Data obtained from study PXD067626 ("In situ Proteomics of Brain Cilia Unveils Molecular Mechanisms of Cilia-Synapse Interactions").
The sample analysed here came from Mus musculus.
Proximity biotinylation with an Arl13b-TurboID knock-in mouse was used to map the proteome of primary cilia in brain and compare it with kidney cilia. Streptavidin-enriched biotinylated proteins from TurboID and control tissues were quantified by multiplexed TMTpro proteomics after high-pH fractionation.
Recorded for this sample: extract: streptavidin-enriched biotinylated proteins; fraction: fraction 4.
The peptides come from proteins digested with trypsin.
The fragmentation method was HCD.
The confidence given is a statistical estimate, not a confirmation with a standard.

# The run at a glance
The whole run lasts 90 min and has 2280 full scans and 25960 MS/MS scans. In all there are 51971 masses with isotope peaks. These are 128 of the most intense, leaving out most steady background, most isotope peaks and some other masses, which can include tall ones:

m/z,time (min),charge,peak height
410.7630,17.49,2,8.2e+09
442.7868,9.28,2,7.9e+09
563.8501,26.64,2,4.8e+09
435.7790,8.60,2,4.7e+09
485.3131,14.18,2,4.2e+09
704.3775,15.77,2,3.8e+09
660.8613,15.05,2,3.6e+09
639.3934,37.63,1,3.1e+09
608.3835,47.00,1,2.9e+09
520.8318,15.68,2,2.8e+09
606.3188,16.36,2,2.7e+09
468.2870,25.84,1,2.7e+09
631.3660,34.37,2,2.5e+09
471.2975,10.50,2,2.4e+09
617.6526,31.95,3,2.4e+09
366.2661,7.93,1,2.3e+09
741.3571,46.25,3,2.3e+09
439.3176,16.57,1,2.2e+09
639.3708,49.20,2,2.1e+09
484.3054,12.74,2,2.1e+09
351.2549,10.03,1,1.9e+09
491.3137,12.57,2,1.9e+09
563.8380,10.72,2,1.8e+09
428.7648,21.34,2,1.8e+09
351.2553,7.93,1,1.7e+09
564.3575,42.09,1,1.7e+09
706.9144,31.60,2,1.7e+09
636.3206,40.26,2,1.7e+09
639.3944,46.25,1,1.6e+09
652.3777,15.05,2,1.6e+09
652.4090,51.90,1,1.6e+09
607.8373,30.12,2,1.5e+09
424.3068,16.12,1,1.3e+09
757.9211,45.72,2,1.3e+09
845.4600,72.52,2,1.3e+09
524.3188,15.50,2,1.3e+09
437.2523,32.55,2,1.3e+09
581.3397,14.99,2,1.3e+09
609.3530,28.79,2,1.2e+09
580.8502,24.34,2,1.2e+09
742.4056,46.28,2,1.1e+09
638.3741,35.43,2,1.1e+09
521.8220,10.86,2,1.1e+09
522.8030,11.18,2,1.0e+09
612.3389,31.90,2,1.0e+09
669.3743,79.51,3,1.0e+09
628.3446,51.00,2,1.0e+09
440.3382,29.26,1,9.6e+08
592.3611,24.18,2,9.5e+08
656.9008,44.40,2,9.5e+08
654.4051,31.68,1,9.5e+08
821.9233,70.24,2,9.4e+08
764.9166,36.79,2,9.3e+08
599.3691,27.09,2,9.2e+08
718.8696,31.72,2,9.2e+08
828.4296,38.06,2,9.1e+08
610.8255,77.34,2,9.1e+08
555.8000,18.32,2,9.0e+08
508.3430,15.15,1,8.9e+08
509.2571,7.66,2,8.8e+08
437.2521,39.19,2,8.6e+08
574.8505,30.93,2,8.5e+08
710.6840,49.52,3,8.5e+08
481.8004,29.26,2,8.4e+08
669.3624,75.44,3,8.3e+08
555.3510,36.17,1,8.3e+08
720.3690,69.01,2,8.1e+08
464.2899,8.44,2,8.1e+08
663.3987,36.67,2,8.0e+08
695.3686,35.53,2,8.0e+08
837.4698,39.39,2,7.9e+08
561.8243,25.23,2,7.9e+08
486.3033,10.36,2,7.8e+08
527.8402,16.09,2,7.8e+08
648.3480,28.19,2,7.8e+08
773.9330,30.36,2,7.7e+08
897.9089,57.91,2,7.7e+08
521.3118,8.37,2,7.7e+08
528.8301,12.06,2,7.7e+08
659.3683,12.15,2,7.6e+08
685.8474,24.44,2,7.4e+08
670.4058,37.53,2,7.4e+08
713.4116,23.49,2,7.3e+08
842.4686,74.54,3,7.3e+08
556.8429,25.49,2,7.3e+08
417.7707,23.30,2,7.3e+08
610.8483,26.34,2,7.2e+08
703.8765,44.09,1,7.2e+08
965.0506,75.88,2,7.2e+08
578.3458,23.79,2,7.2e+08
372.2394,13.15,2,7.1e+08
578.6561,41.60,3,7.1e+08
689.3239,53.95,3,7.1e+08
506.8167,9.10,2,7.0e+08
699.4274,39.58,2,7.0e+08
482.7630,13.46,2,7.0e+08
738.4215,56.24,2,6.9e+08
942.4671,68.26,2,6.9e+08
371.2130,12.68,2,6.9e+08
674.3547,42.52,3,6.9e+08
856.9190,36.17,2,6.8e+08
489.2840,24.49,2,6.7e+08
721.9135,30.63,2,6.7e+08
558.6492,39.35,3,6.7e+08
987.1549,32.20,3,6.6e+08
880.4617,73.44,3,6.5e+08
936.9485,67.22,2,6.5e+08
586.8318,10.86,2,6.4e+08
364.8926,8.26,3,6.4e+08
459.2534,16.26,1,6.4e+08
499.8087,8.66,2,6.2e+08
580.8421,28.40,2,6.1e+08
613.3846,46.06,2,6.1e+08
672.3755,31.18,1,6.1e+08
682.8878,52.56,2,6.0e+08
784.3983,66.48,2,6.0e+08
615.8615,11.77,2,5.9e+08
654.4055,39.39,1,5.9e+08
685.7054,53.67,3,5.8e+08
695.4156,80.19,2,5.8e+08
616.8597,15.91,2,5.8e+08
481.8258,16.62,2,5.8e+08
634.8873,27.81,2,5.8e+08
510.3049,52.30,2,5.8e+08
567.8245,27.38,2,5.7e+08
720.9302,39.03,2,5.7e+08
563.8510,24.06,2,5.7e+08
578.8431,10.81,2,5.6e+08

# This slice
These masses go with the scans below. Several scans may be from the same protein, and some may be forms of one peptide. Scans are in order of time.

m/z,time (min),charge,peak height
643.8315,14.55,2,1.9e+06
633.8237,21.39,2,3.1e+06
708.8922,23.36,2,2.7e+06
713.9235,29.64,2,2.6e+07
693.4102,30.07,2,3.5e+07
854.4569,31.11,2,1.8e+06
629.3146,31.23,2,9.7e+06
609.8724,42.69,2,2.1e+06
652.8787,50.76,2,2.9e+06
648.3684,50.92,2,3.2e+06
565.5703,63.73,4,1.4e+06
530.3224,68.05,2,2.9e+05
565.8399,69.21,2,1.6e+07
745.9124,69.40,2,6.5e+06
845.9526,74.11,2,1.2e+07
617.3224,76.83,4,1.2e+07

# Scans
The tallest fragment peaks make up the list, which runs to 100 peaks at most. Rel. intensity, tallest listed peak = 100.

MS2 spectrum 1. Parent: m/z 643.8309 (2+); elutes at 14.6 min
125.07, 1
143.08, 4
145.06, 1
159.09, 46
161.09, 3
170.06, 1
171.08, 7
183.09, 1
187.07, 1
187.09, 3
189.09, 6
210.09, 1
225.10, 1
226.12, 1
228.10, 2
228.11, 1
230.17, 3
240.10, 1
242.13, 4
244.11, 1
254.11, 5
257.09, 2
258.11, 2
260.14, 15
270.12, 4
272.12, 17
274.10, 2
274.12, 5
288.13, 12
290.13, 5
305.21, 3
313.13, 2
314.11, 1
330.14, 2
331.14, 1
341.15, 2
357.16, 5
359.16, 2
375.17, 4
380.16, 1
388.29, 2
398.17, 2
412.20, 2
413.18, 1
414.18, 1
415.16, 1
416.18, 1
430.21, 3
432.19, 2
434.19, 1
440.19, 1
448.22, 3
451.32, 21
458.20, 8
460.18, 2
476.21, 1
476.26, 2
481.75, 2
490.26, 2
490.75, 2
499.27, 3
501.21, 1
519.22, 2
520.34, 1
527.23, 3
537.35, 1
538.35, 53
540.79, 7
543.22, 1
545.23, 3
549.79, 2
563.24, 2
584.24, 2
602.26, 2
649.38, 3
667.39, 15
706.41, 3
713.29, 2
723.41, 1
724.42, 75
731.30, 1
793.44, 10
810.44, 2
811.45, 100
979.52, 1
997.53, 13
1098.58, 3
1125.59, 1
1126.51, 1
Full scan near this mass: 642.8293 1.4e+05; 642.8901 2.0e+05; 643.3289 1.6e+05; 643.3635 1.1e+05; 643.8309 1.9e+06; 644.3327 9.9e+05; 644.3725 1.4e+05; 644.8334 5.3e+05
What it could be:
1. TSTWSGESK[TMTpro] | 99%
Peak assignments: 811.45: y5 | 724.42: y4 | 538.35: y2 | 159.09: imm. W | 451.32: y1 | 272.12: b3-H2O | 260.14: int TW-CO | 667.39: y3 | 997.53: y6 | 288.13: int TW | 793.44: y5-H2O | 458.20: b4-H2O | 171.08: b2-H2O | 540.79: y7-H2O++ | 189.09: b2 | 290.13: b3 | 274.12: int WS | 357.16: int STW-H2O | 270.12: int TW-H2O | 375.17: int STW | 706.41: y4-H2O | 499.27: y6++ | 448.22: a4 | 161.09: a2 | 649.38: y3-H2O | 1098.58: y7 | 305.21: whole tag | 545.23: b5-H2O | 432.19: int TWSG | 274.10: int SGE | 460.18: int WSGE | 490.75: y6-NH3++ | 563.24: b5 | 490.26: y6-H2O++ | 549.79: y7++ | 602.26: b6-H2O | 313.13: int WSG-H2O | 476.21: b4 | 731.30: b7-H2O | 979.52: y6-H2O | 145.06: int SG | 520.34: y2-H2O | 187.07: int GE | 331.14: int WSG

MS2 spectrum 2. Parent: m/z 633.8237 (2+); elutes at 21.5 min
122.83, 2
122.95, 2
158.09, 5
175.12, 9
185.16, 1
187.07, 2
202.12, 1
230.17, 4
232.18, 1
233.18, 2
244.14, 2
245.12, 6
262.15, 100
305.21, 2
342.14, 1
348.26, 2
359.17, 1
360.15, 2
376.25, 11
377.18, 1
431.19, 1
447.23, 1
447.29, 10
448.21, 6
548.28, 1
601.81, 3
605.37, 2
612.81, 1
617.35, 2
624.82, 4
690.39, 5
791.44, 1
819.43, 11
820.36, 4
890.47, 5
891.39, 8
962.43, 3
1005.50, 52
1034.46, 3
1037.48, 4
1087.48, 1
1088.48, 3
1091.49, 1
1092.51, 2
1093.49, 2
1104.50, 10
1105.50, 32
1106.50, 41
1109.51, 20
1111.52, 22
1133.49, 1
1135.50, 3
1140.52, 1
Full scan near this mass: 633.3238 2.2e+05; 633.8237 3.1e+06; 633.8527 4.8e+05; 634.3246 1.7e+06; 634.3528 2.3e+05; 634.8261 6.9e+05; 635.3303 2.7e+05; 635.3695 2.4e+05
What it could be:
1. [TMTpro]-AAWGEADSR | 99%
Peak assignments: 262.15: y2 | 1005.50: b7 | 819.43: b5 | 376.25: b1 | 447.29: b2 | 175.12: y1 | 891.39: y8 | 245.12: y2-NH3 | 448.21: y4 | 890.47: b6 | 690.39: b4 | 158.09: y1-NH3 | 820.36: y7 | 624.82: parent-H2O++ | 348.26: a1 | 605.37: a3 | 305.21: whole tag | 360.15: y3-NH3 | 187.07: int GE | 244.14: y2-H2O | 791.44: a5 | 359.17: y3-H2O | 377.18: y3 | 431.19: y4-NH3

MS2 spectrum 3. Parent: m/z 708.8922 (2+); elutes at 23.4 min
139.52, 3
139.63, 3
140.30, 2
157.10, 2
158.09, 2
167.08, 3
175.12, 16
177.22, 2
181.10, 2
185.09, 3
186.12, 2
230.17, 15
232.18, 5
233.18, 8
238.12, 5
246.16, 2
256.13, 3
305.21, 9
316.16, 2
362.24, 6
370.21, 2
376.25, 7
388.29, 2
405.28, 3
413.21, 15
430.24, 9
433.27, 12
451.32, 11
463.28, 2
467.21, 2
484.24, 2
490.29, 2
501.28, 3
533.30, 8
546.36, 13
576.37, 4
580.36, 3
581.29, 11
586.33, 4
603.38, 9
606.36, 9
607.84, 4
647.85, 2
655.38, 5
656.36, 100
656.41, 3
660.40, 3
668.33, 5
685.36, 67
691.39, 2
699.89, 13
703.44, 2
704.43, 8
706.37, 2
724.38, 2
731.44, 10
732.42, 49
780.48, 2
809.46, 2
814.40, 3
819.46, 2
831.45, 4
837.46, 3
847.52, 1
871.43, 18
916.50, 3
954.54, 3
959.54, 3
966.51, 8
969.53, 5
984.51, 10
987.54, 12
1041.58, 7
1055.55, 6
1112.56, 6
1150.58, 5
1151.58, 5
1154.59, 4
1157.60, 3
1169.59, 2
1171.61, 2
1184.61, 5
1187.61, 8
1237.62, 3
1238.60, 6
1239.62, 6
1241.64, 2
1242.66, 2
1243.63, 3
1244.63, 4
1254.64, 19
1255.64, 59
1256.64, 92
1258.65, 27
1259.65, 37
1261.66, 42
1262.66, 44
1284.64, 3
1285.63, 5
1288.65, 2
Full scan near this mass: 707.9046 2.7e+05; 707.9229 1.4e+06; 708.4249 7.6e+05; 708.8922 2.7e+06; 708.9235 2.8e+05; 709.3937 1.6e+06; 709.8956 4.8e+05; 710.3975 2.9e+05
What it could be:
1. [TMTpro]-GALGEPSAPSAR | 99%
Peak assignments: 685.36: y7 | 732.42: b5 | 871.43: y9 | 175.12: y1 | 413.21: y4-NH3 | 699.89: parent-H2O++ | 546.36: b3 | 433.27: b2 | 987.54: b8 | 984.51: y10 | 305.21: whole tag | 603.38: b4 | 430.24: y4 | 704.43: a5 | 966.51: y10-H2O | 362.24: b1 | 1055.55: y11 | 668.33: y7-NH3 | 969.53: b8-H2O | 238.12: int PSA-H2O | 501.28: y5 | 916.50: b7 | 959.54: a8 | 405.28: a2 | 814.40: y8 | 256.13: int PSA | 1242.66: b11 | 316.16: y3-NH3 | 158.09: y1-NH3 | 246.16: y2 | 484.24: y10-NH3++

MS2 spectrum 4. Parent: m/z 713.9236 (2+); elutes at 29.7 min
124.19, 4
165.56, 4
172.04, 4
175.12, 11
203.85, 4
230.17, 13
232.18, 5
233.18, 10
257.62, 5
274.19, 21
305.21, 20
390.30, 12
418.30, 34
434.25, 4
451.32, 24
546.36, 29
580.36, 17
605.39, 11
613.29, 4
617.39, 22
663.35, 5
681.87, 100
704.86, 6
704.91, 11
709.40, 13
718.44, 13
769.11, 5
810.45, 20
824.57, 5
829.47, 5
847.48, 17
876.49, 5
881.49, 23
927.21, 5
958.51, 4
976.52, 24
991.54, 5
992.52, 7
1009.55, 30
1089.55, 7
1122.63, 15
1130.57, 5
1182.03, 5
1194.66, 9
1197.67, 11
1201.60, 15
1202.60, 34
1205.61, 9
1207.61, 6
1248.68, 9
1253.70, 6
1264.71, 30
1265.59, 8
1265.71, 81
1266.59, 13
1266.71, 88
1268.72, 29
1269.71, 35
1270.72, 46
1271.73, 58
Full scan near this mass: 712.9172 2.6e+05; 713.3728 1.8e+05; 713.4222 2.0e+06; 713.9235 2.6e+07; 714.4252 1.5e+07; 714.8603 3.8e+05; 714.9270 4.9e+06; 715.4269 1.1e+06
What it could be:
1. [TMTpro]-LQATEEK[TMTpro] | 99%
Peak assignments: 418.30: b1 | 1009.55: y6 | 546.36: b2 | 976.52: b6 | 451.32: y1 | 881.49: y5 | 617.39: b3 | 810.45: y4 | 305.21: whole tag | 580.36: y2 | 847.48: b5 | 718.44: b4 | 709.40: y3 | 390.30: a1 | 704.91: parent-H2O++ | 992.52: y6-NH3 | 829.47: b5-H2O | 991.54: y6-H2O | 958.51: b6-H2O

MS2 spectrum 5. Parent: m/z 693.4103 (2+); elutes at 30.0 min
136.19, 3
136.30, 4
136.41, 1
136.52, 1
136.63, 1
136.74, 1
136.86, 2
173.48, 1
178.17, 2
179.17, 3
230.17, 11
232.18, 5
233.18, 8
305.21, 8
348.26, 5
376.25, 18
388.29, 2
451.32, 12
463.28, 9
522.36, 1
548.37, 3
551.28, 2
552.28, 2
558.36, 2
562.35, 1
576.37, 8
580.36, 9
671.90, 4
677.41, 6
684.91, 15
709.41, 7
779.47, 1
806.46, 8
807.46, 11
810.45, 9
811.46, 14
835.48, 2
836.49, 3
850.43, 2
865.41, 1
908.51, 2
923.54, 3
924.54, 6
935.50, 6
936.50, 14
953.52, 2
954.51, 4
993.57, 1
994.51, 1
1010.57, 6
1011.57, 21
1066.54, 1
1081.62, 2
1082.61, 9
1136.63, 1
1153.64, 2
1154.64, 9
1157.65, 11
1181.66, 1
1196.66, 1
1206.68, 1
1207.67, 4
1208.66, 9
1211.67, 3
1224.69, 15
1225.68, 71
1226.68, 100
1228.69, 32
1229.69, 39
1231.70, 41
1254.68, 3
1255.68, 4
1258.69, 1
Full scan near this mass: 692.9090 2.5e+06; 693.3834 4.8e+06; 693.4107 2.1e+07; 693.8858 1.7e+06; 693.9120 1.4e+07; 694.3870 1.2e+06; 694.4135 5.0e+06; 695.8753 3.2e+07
What it could be:
1. [TMTpro]-ASLTEEK[TMTpro] | 99%
Peak assignments: 376.25: b1 | 451.32: y1 | 463.28: b2 | 580.36: y2 | 810.45: y4 | 576.37: b3 | 305.21: whole tag | 806.46: b5 | 709.41: y3 | 677.41: b4 | 935.50: b6 | 1010.57: y6 | 348.26: a1 | 923.54: y5 | 548.37: a3 | 558.36: b3-H2O | 562.35: y2-H2O

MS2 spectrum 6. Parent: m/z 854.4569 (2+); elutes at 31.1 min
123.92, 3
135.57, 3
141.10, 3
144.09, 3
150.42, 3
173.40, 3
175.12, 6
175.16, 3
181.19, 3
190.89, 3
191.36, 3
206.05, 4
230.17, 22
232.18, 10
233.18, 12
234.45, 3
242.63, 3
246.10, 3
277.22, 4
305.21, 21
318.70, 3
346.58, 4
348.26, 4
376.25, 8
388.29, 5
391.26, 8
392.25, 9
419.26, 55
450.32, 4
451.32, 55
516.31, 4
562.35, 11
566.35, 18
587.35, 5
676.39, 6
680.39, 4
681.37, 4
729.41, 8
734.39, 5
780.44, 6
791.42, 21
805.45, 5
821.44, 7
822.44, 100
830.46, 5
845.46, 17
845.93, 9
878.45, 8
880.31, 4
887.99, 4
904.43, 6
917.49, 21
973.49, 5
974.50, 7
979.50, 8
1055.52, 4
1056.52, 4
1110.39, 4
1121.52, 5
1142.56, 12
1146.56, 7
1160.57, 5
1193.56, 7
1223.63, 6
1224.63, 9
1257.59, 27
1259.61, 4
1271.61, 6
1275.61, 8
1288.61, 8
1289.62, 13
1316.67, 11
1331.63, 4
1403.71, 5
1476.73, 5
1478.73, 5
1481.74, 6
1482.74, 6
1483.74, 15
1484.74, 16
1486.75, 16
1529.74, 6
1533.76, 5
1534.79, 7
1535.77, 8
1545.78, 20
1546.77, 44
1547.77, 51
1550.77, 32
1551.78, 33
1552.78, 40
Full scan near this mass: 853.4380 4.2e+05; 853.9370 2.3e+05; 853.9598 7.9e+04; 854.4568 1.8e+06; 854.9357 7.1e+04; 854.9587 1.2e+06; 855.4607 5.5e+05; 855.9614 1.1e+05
What it could be:
1. [TMTpro]-SGLNDSTYDK[TMTpro] | 99%
Peak assignments: 451.32: y1 | 1257.59: b9 | 791.42: b5 | 305.21: whole tag | 917.49: y5 | 566.35: y2 | 845.46: parent-H2O++ | 1142.56: b8 | 1316.67: y9 | 562.35: b3 | 392.25: b1 | 979.50: b7 | 878.45: b6 | 729.41: y3 | 1146.56: y7 | 676.39: b4 | 830.46: y4

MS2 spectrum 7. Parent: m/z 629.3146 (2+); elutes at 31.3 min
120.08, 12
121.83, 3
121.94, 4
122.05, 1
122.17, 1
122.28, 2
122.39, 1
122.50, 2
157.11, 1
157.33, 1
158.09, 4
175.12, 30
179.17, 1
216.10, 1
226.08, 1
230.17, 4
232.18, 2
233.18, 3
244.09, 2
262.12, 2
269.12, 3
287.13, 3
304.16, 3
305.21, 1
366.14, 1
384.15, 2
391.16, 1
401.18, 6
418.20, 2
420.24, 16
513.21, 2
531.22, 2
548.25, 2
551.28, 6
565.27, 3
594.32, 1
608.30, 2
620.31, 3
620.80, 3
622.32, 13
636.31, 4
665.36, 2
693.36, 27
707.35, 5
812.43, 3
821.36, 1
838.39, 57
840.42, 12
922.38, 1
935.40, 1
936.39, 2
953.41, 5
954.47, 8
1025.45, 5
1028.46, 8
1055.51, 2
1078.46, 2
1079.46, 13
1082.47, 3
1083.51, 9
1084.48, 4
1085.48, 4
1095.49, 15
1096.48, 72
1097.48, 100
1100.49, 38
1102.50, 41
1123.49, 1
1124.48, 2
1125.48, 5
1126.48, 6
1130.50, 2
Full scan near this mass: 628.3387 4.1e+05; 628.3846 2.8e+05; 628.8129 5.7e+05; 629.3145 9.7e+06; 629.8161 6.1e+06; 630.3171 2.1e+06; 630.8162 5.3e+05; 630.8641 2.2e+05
What it could be:
1. [TMTpro]-DMAAFNER | 99%
Peak assignments: 838.39: y7 | 175.12: y1 | 693.36: b4 | 420.24: b1 | 622.32: b3 | 120.08: imm. F | 840.42: b5 | 1083.51: b7 | 954.47: b6 | 401.18: y3-NH3 | 551.28: b2 | 707.35: y6 | 636.31: y5 | 158.09: y1-NH3 | 565.27: y4 | 812.43: a5 | 620.80: parent-NH3++ | 620.31: parent-H2O++ | 287.13: y2-NH3 | 304.16: y2 | 418.20: y3 | 1055.51: a7 | 548.25: y4-NH3 | 665.36: a4 | 594.32: a3 | 821.36: y7-NH3 | 157.11: y1-H2O | 391.16: int FNE | 305.21: whole tag

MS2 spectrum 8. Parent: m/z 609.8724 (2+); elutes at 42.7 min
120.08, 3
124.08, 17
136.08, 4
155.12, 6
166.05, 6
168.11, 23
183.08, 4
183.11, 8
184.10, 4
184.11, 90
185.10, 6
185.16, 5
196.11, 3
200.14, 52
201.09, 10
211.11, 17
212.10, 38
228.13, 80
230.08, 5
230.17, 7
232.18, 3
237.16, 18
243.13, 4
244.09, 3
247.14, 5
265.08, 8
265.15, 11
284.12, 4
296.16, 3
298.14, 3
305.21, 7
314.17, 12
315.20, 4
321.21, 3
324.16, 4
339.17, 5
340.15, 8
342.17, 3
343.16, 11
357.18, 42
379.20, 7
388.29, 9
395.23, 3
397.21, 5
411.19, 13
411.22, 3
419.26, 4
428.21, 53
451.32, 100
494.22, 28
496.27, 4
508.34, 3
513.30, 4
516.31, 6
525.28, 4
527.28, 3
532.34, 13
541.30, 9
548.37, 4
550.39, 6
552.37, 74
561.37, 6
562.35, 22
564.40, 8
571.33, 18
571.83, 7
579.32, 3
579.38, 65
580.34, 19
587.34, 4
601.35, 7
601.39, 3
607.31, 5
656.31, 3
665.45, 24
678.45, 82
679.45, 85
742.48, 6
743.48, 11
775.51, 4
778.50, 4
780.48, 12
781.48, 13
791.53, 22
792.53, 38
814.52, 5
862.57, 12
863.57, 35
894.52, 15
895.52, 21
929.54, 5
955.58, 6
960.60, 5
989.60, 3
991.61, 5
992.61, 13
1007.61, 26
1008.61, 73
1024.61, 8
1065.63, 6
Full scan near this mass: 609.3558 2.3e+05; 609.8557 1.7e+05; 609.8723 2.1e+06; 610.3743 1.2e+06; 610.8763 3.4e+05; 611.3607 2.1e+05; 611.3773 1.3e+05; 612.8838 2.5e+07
What it could be:
1. NLEAIVQK[TMTpro] | 99%
Peak assignments: 451.32: y1 | 678.45: y3 | 228.13: b2 | 579.38: y2 | 428.21: b4 | 200.14: a2 | 357.18: b3 | 791.53: y4 | 562.35: y2-NH3 | 211.11: b2-NH3 | 411.19: b4-NH3 | 314.17: int LEA | 862.57: y5 | 541.30: b5 | 340.15: b3-NH3 | 305.21: whole tag | 561.37: y2-H2O | 339.17: b3-H2O | 991.61: y6 | 513.30: a5 | 296.16: int LEA-H2O

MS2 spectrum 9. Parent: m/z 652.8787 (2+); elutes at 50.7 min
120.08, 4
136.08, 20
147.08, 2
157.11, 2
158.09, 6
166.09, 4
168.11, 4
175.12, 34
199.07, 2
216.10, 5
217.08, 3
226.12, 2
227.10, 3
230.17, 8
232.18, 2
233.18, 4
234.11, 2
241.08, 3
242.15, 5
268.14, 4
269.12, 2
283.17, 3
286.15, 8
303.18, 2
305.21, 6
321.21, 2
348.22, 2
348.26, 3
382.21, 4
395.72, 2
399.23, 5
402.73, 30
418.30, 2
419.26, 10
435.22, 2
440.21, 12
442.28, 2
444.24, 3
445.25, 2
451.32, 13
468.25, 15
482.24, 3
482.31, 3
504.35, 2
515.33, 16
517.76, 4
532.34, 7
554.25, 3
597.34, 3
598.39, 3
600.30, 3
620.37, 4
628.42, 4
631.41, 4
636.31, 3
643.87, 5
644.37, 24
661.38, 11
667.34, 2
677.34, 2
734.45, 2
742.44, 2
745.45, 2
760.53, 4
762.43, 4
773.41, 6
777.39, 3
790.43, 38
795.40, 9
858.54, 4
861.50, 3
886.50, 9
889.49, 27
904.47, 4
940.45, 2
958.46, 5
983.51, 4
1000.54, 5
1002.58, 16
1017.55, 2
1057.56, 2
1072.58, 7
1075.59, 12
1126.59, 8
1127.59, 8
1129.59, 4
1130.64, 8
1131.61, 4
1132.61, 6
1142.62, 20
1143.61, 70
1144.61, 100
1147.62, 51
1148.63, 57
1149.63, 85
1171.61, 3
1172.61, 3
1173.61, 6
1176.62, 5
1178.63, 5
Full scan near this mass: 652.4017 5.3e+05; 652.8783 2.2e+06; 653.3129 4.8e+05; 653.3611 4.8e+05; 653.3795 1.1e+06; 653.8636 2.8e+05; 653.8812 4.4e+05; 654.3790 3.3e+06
What it could be:
1. [TMTpro]-NIEEVLQR | 99%
Peak assignments: 790.43: b4 | 175.12: y1 | 889.49: b5 | 644.37: y5 | 1002.58: b6 | 515.33: y4 | 661.38: b3 | 419.26: b1 | 886.50: y7 | 286.15: y2-NH3 | 1130.64: b7 | 532.34: b2 | 773.41: y6 | 305.21: whole tag | 158.09: y1-NH3 | 643.87: parent-H2O++ | 399.23: y3-NH3 | 762.43: a4 | 861.50: a5 | 303.18: y2 | 504.35: a2 | 157.11: y1-H2O

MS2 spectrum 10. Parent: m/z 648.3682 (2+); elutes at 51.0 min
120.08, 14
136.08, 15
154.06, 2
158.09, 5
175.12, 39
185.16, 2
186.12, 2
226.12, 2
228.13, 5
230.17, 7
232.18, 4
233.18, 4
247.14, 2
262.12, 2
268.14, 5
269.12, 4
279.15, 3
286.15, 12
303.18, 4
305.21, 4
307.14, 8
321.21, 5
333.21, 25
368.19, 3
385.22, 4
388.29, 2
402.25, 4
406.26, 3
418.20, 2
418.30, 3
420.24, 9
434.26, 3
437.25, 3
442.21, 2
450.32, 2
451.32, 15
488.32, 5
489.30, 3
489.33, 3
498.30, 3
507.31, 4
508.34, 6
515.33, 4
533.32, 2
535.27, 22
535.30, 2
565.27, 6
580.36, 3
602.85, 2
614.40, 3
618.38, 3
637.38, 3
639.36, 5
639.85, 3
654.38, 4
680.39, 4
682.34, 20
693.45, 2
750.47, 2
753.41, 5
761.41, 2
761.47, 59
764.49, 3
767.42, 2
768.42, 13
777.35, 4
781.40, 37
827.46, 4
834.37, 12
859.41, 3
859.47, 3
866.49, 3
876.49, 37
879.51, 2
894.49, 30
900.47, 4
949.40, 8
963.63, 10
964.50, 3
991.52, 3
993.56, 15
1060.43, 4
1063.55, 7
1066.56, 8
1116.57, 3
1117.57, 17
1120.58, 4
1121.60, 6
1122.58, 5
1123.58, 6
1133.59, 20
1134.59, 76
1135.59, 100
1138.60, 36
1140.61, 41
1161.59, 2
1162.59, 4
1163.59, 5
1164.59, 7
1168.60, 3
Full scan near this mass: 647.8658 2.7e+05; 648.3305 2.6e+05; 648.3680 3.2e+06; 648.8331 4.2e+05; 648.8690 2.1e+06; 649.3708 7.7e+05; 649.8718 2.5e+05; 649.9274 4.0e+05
What it could be:
1. [TMTpro]-DDFVLVQR | 99%
Peak assignments: 761.47: y6 | 175.12: y1 | 876.49: y7 | 781.40: b4 | 894.49: b5 | 535.27: b2 | 682.34: b3 | 993.56: b6 | 120.08: imm. F | 286.15: y2-NH3 | 420.24: b1 | 639.36: parent-H2O++ | 158.09: y1-NH3 | 753.41: a4 | 515.33: y4 | 303.18: y2 | 385.22: y3-NH3 | 305.21: whole tag | 402.25: y3 | 498.30: y4-NH3 | 614.40: y5 | 639.85: parent-NH3++ | 866.49: a5 | 859.47: y7-NH3

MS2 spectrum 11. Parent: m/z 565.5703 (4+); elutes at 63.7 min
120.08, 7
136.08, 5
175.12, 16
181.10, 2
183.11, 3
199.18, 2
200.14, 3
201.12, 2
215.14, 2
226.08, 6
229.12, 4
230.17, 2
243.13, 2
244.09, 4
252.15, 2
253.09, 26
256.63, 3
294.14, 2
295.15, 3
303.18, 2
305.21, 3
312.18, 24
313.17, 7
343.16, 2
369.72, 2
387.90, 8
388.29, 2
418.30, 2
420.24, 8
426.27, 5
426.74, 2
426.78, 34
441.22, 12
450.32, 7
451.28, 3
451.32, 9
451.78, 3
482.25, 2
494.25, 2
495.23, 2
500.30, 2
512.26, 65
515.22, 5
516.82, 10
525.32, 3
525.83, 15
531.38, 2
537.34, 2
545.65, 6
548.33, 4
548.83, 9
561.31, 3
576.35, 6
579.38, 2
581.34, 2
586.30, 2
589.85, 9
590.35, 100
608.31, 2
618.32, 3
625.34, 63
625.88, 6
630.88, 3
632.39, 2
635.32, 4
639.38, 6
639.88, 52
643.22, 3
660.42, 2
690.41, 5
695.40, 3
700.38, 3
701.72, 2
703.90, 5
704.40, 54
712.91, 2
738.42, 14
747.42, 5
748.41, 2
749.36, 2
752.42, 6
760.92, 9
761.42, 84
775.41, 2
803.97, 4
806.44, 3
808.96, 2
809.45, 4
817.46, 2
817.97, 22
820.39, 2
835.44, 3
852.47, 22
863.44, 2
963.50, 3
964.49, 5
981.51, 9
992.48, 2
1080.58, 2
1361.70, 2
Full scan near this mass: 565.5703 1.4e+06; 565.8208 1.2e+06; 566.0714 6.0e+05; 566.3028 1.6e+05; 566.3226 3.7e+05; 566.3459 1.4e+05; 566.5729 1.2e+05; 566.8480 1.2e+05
What it could be:
1. [TMTpro]-DK[TMTpro]PTEVENLLAEHR | 99%
Peak assignments: 590.35: b5++ | 761.42: b8++ | 512.26: y4 | 625.34: y5 | 704.40: b7++ | 639.88: b6++ | 426.78: b2++ | 312.18: y2 | 817.97: b9++ | 852.47: y7 | 175.12: y1 | 525.83: b4++ | 738.42: y6 | 441.22: y3 | 516.82: b4-H2O++ | 981.51: y8 | 420.24: b1 | 313.17: y5++ | 752.42: b8-H2O++ | 226.08: int EN-H2O | 964.49: y8-NH3 | 229.12: int EV | 244.09: int EN | 809.45: b9-NH3++ | 256.63: y4++ | 305.21: whole tag | 835.44: y7-NH3 | 695.40: b7-H2O++ | 630.88: b6-H2O++ | 295.15: y2-NH3 | 963.50: y8-H2O | 561.31: parent-NH3++++ | 201.12: int EV-CO | 369.72: y6++ | 426.74: y7++ | 608.31: y5-NH3 | 581.34: b5-H2O++ | 343.16: int VEN | 482.25: y8-H2O++ | 808.96: b9-H2O++ | 495.23: y4-NH3 | 494.25: y4-H2O | 1080.58: y9

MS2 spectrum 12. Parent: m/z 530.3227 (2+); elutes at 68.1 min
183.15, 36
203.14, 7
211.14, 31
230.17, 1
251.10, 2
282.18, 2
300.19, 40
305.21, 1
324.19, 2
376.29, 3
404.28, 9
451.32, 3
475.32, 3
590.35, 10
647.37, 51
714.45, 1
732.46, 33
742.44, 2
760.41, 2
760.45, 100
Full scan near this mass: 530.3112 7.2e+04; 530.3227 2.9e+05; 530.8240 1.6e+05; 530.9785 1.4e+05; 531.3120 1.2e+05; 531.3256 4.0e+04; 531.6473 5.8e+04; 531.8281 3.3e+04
What it could be:
1. [TMTpro]-VADGLPLA | 99%
Peak assignments: 760.45: b5 | 647.37: b4 | 300.19: y3 | 183.15: int LP-CO | 732.46: a5 | 211.14: int LP | 590.35: b3 | 404.28: b1 | 203.14: y2 | 475.32: b2 | 376.29: a1 | 742.44: b5-H2O | 282.18: y3-H2O | 305.21: whole tag

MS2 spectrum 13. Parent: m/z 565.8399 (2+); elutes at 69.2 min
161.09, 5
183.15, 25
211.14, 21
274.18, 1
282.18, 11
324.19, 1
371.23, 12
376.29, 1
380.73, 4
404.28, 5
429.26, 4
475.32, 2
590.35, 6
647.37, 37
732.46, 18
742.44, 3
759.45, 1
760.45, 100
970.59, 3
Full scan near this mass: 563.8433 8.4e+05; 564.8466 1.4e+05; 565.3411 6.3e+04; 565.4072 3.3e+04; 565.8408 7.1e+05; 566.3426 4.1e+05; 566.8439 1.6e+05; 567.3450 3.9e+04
Relative to scan 12, the neutral mass is about 71.03 Da heavier. The peaks in common include scan 12's b1, b2, b3, b4 and b5. Moved by the same mass: that scan's y2 to 274.18 (y3 here), y3 to 371.23 (y4 here).
What it could be:
1. [TMTpro]-VADGLPLAA | 99%
Peak assignments: 760.45: b5 | 647.37: b4 | 183.15: int LP-CO | 211.14: int LP | 732.46: a5 | 371.23: y4 | 282.18: int PLA | 590.35: b3 | 404.28: b1 | 161.09: y2 | 970.59: b7 | 742.44: b5-H2O | 475.32: b2 | 376.29: a1 | 274.18: y3

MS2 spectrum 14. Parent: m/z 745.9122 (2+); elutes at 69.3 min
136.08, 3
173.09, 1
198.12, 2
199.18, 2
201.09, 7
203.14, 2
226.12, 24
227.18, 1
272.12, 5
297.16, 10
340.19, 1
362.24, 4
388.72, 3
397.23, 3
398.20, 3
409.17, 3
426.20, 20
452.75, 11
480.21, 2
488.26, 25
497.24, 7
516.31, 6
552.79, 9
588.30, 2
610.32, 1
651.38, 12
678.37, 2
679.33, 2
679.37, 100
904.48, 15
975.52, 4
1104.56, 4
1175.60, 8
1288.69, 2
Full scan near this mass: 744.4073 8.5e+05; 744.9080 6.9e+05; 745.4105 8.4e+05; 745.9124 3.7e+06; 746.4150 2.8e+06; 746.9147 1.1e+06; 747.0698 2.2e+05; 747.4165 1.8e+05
What it could be:
1. [TMTpro]-GPGYPQAEALLA | 99%
Peak assignments: 679.37: b4 | 226.12: int PQ | 426.20: int PQAE | 904.48: b6 | 651.38: a4 | 297.16: int PQA | 1175.60: b9 | 497.24: int PQAEA | 201.09: int AE | 516.31: b3 | 272.12: int AEA | 1104.56: b8 | 975.52: b7 | 362.24: b1 | 136.08: imm. Y | 203.14: y2 | 199.18: int LL-CO | 1288.69: b10 | 198.12: int PQ-CO | 173.09: int AE-CO | 610.32: int PQAEAL | 227.18: int LL

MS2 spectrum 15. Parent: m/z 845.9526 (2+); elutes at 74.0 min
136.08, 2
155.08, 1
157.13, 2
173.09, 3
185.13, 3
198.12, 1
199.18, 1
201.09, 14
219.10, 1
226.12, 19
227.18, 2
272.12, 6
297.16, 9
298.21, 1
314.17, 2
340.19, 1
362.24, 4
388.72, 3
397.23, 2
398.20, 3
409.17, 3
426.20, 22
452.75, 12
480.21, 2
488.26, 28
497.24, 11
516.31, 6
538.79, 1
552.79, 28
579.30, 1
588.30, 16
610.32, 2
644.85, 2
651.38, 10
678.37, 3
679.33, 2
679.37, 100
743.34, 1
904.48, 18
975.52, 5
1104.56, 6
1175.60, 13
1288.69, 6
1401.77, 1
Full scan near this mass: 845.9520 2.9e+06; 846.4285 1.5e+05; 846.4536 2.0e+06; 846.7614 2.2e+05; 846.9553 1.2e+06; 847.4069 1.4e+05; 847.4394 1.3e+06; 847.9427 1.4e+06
Relative to scan 14, the neutral mass is about 200.08 Da heavier. Shared peaks include that scan's b1, b3, b4, b6, b7, b8, b9 and b10.
What it could be:
1. [TMTpro]-GPGYPQAEALLAEA | 99%
Peak assignments: 679.37: b4 | 426.20: int PQAE | 226.12: int PQ | 904.48: b6 | 201.09: y2-H2O | 1175.60: b9 | 497.24: int PQAEA | 651.38: a4 | 297.16: int PQA | 1288.69: b10 | 1104.56: b8 | 272.12: y3-H2O | 516.31: b3 | 975.52: b7 | 362.24: b1 | 185.13: int AL | 136.08: imm. Y | 157.13: int AL-CO | 314.17: int EAL | 610.32: int PQAEAL | 227.18: int LL | 298.21: int ALL | 199.18: int LL-CO | 1401.77: b11 | 198.12: int PQ-CO | 155.08: int PG | 219.10: y2

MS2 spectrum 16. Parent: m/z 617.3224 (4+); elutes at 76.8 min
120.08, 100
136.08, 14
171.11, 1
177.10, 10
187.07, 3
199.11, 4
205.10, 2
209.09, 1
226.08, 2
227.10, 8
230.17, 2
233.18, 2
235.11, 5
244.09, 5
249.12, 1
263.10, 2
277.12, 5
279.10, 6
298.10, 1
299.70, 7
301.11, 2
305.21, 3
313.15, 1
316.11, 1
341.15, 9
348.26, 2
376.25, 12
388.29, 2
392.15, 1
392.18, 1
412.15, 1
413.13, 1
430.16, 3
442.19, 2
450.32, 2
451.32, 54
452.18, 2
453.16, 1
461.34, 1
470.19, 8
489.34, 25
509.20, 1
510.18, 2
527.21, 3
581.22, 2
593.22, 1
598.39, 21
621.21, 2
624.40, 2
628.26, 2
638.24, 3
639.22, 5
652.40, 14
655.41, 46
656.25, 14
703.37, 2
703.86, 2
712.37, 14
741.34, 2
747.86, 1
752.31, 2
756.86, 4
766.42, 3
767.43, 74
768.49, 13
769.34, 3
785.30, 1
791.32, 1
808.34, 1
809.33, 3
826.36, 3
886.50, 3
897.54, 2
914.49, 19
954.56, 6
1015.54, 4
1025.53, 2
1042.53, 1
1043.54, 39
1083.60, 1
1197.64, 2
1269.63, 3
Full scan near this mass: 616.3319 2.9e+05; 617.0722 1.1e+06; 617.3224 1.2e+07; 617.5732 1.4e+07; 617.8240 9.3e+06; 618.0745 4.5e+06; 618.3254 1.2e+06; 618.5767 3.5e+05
What it could be:
1. [TMTpro]-ALYDFEPENEGELGFK[TMTpro] | 99%
Peak assignments: 120.08: imm. F | 767.43: b4 | 451.32: y1 | 655.41: y3 | 1043.54: b6 | 489.34: b2 | 598.39: y2 | 914.49: b5 | 712.37: y10++ | 656.25: int PENEGE | 136.08: imm. Y | 652.40: b3 | 768.49: y4 | 376.25: b1 | 177.10: int GF-CO | 341.15: int PEN | 227.10: int EP | 470.19: int EPEN | 299.70: y2++ | 954.56: y6 | 279.10: int YD | 244.09: int EN | 277.12: int FE | 235.11: int DF-CO | 199.11: int EP-CO | 1015.54: a6 | 527.21: int PENEG | 305.21: whole tag | 886.50: a5 | 1269.63: b8 | 187.07: int EG | 430.16: int ENEG | 1025.53: b6-H2O | 703.86: y10-NH3++ | 226.08: int EN-H2O | 1197.64: y8 | 703.37: y10-H2O++ | 301.11: int NEG | 897.54: y5 | 263.10: int DF | 205.10: int GF | 624.40: a3 | 348.26: a1 | 392.18: int LYD | 1083.60: y7 | 461.34: a2 | 209.09: int EP-H2O | 171.11: int LG | 392.15: int DFE | 249.12: int FE-CO | 298.10: int EGE-H2O | 316.11: int EGE

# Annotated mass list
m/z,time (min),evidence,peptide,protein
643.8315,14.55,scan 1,TSTWSGESK[TMTpro],Ncl
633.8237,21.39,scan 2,[TMTpro]-AAWGEADSR,Adcy5
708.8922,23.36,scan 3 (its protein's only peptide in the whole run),[TMTpro]-GALGEPSAPSAR,Ccsap (rests on one peptide)
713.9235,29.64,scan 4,[TMTpro]-LQATEEK[TMTpro],Adcy5
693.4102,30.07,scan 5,[TMTpro]-ASLTEEK[TMTpro],Me1 (or a close relative)
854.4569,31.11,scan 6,[TMTpro]-SGLNDSTYDK[TMTpro],Adcy5
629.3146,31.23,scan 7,[TMTpro]-DMAAFNER,Me1
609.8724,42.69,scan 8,NLEAIVQK[TMTpro],Me1
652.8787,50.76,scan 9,[TMTpro]-NIEEVLQR,Sec22b
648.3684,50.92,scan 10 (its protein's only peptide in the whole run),[TMTpro]-DDFVLVQR,Cc2d1a (rests on one peptide)
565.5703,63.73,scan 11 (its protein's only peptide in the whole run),[TMTpro]-DK[TMTpro]PTEVENLLAEHR,"6-phosphofructo-2-kinase/fructose-2,6-bisphosphatase 2 (Q8CDS6) (rests on one peptide)"
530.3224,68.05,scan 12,[TMTpro]-VADGLPLA,Sec22b
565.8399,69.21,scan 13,[TMTpro]-VADGLPLAA,Sec22b
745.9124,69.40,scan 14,[TMTpro]-GPGYPQAEALLA,Sh3gl2
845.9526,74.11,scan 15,[TMTpro]-GPGYPQAEALLAEA,Sh3gl2
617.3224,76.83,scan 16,[TMTpro]-ALYDFEPENEGELGFK[TMTpro],Sh3gl2

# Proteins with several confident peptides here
- Scans 2, 4 and 6: 3 peptides of Adenylate cyclase type 5 (Adcy5, P84309). These scans cover residues 30-38, 1021-1027 and 1134-1143 of its 1262 residues.
- Scans 5, 7 and 8: 3 peptides of NADP-dependent malic enzyme (Me1, P06801). These scans cover residues 345-351, 363-370 and 393-400 of its 572 residues. 1 of the peptides could also come from a close relative.
- Scans 9, 12 and 13: 3 peptides of Vesicle-trafficking protein SEC22b (Sec22b, O08547). These scans cover residues 10-18 and 152-159 of its 215 residues.
- Scans 14, 15 and 16: 3 peptides of Endophilin-A1 (Sh3gl2, Q62420). These scans cover residues 83-96 and 297-312 of its 352 residues.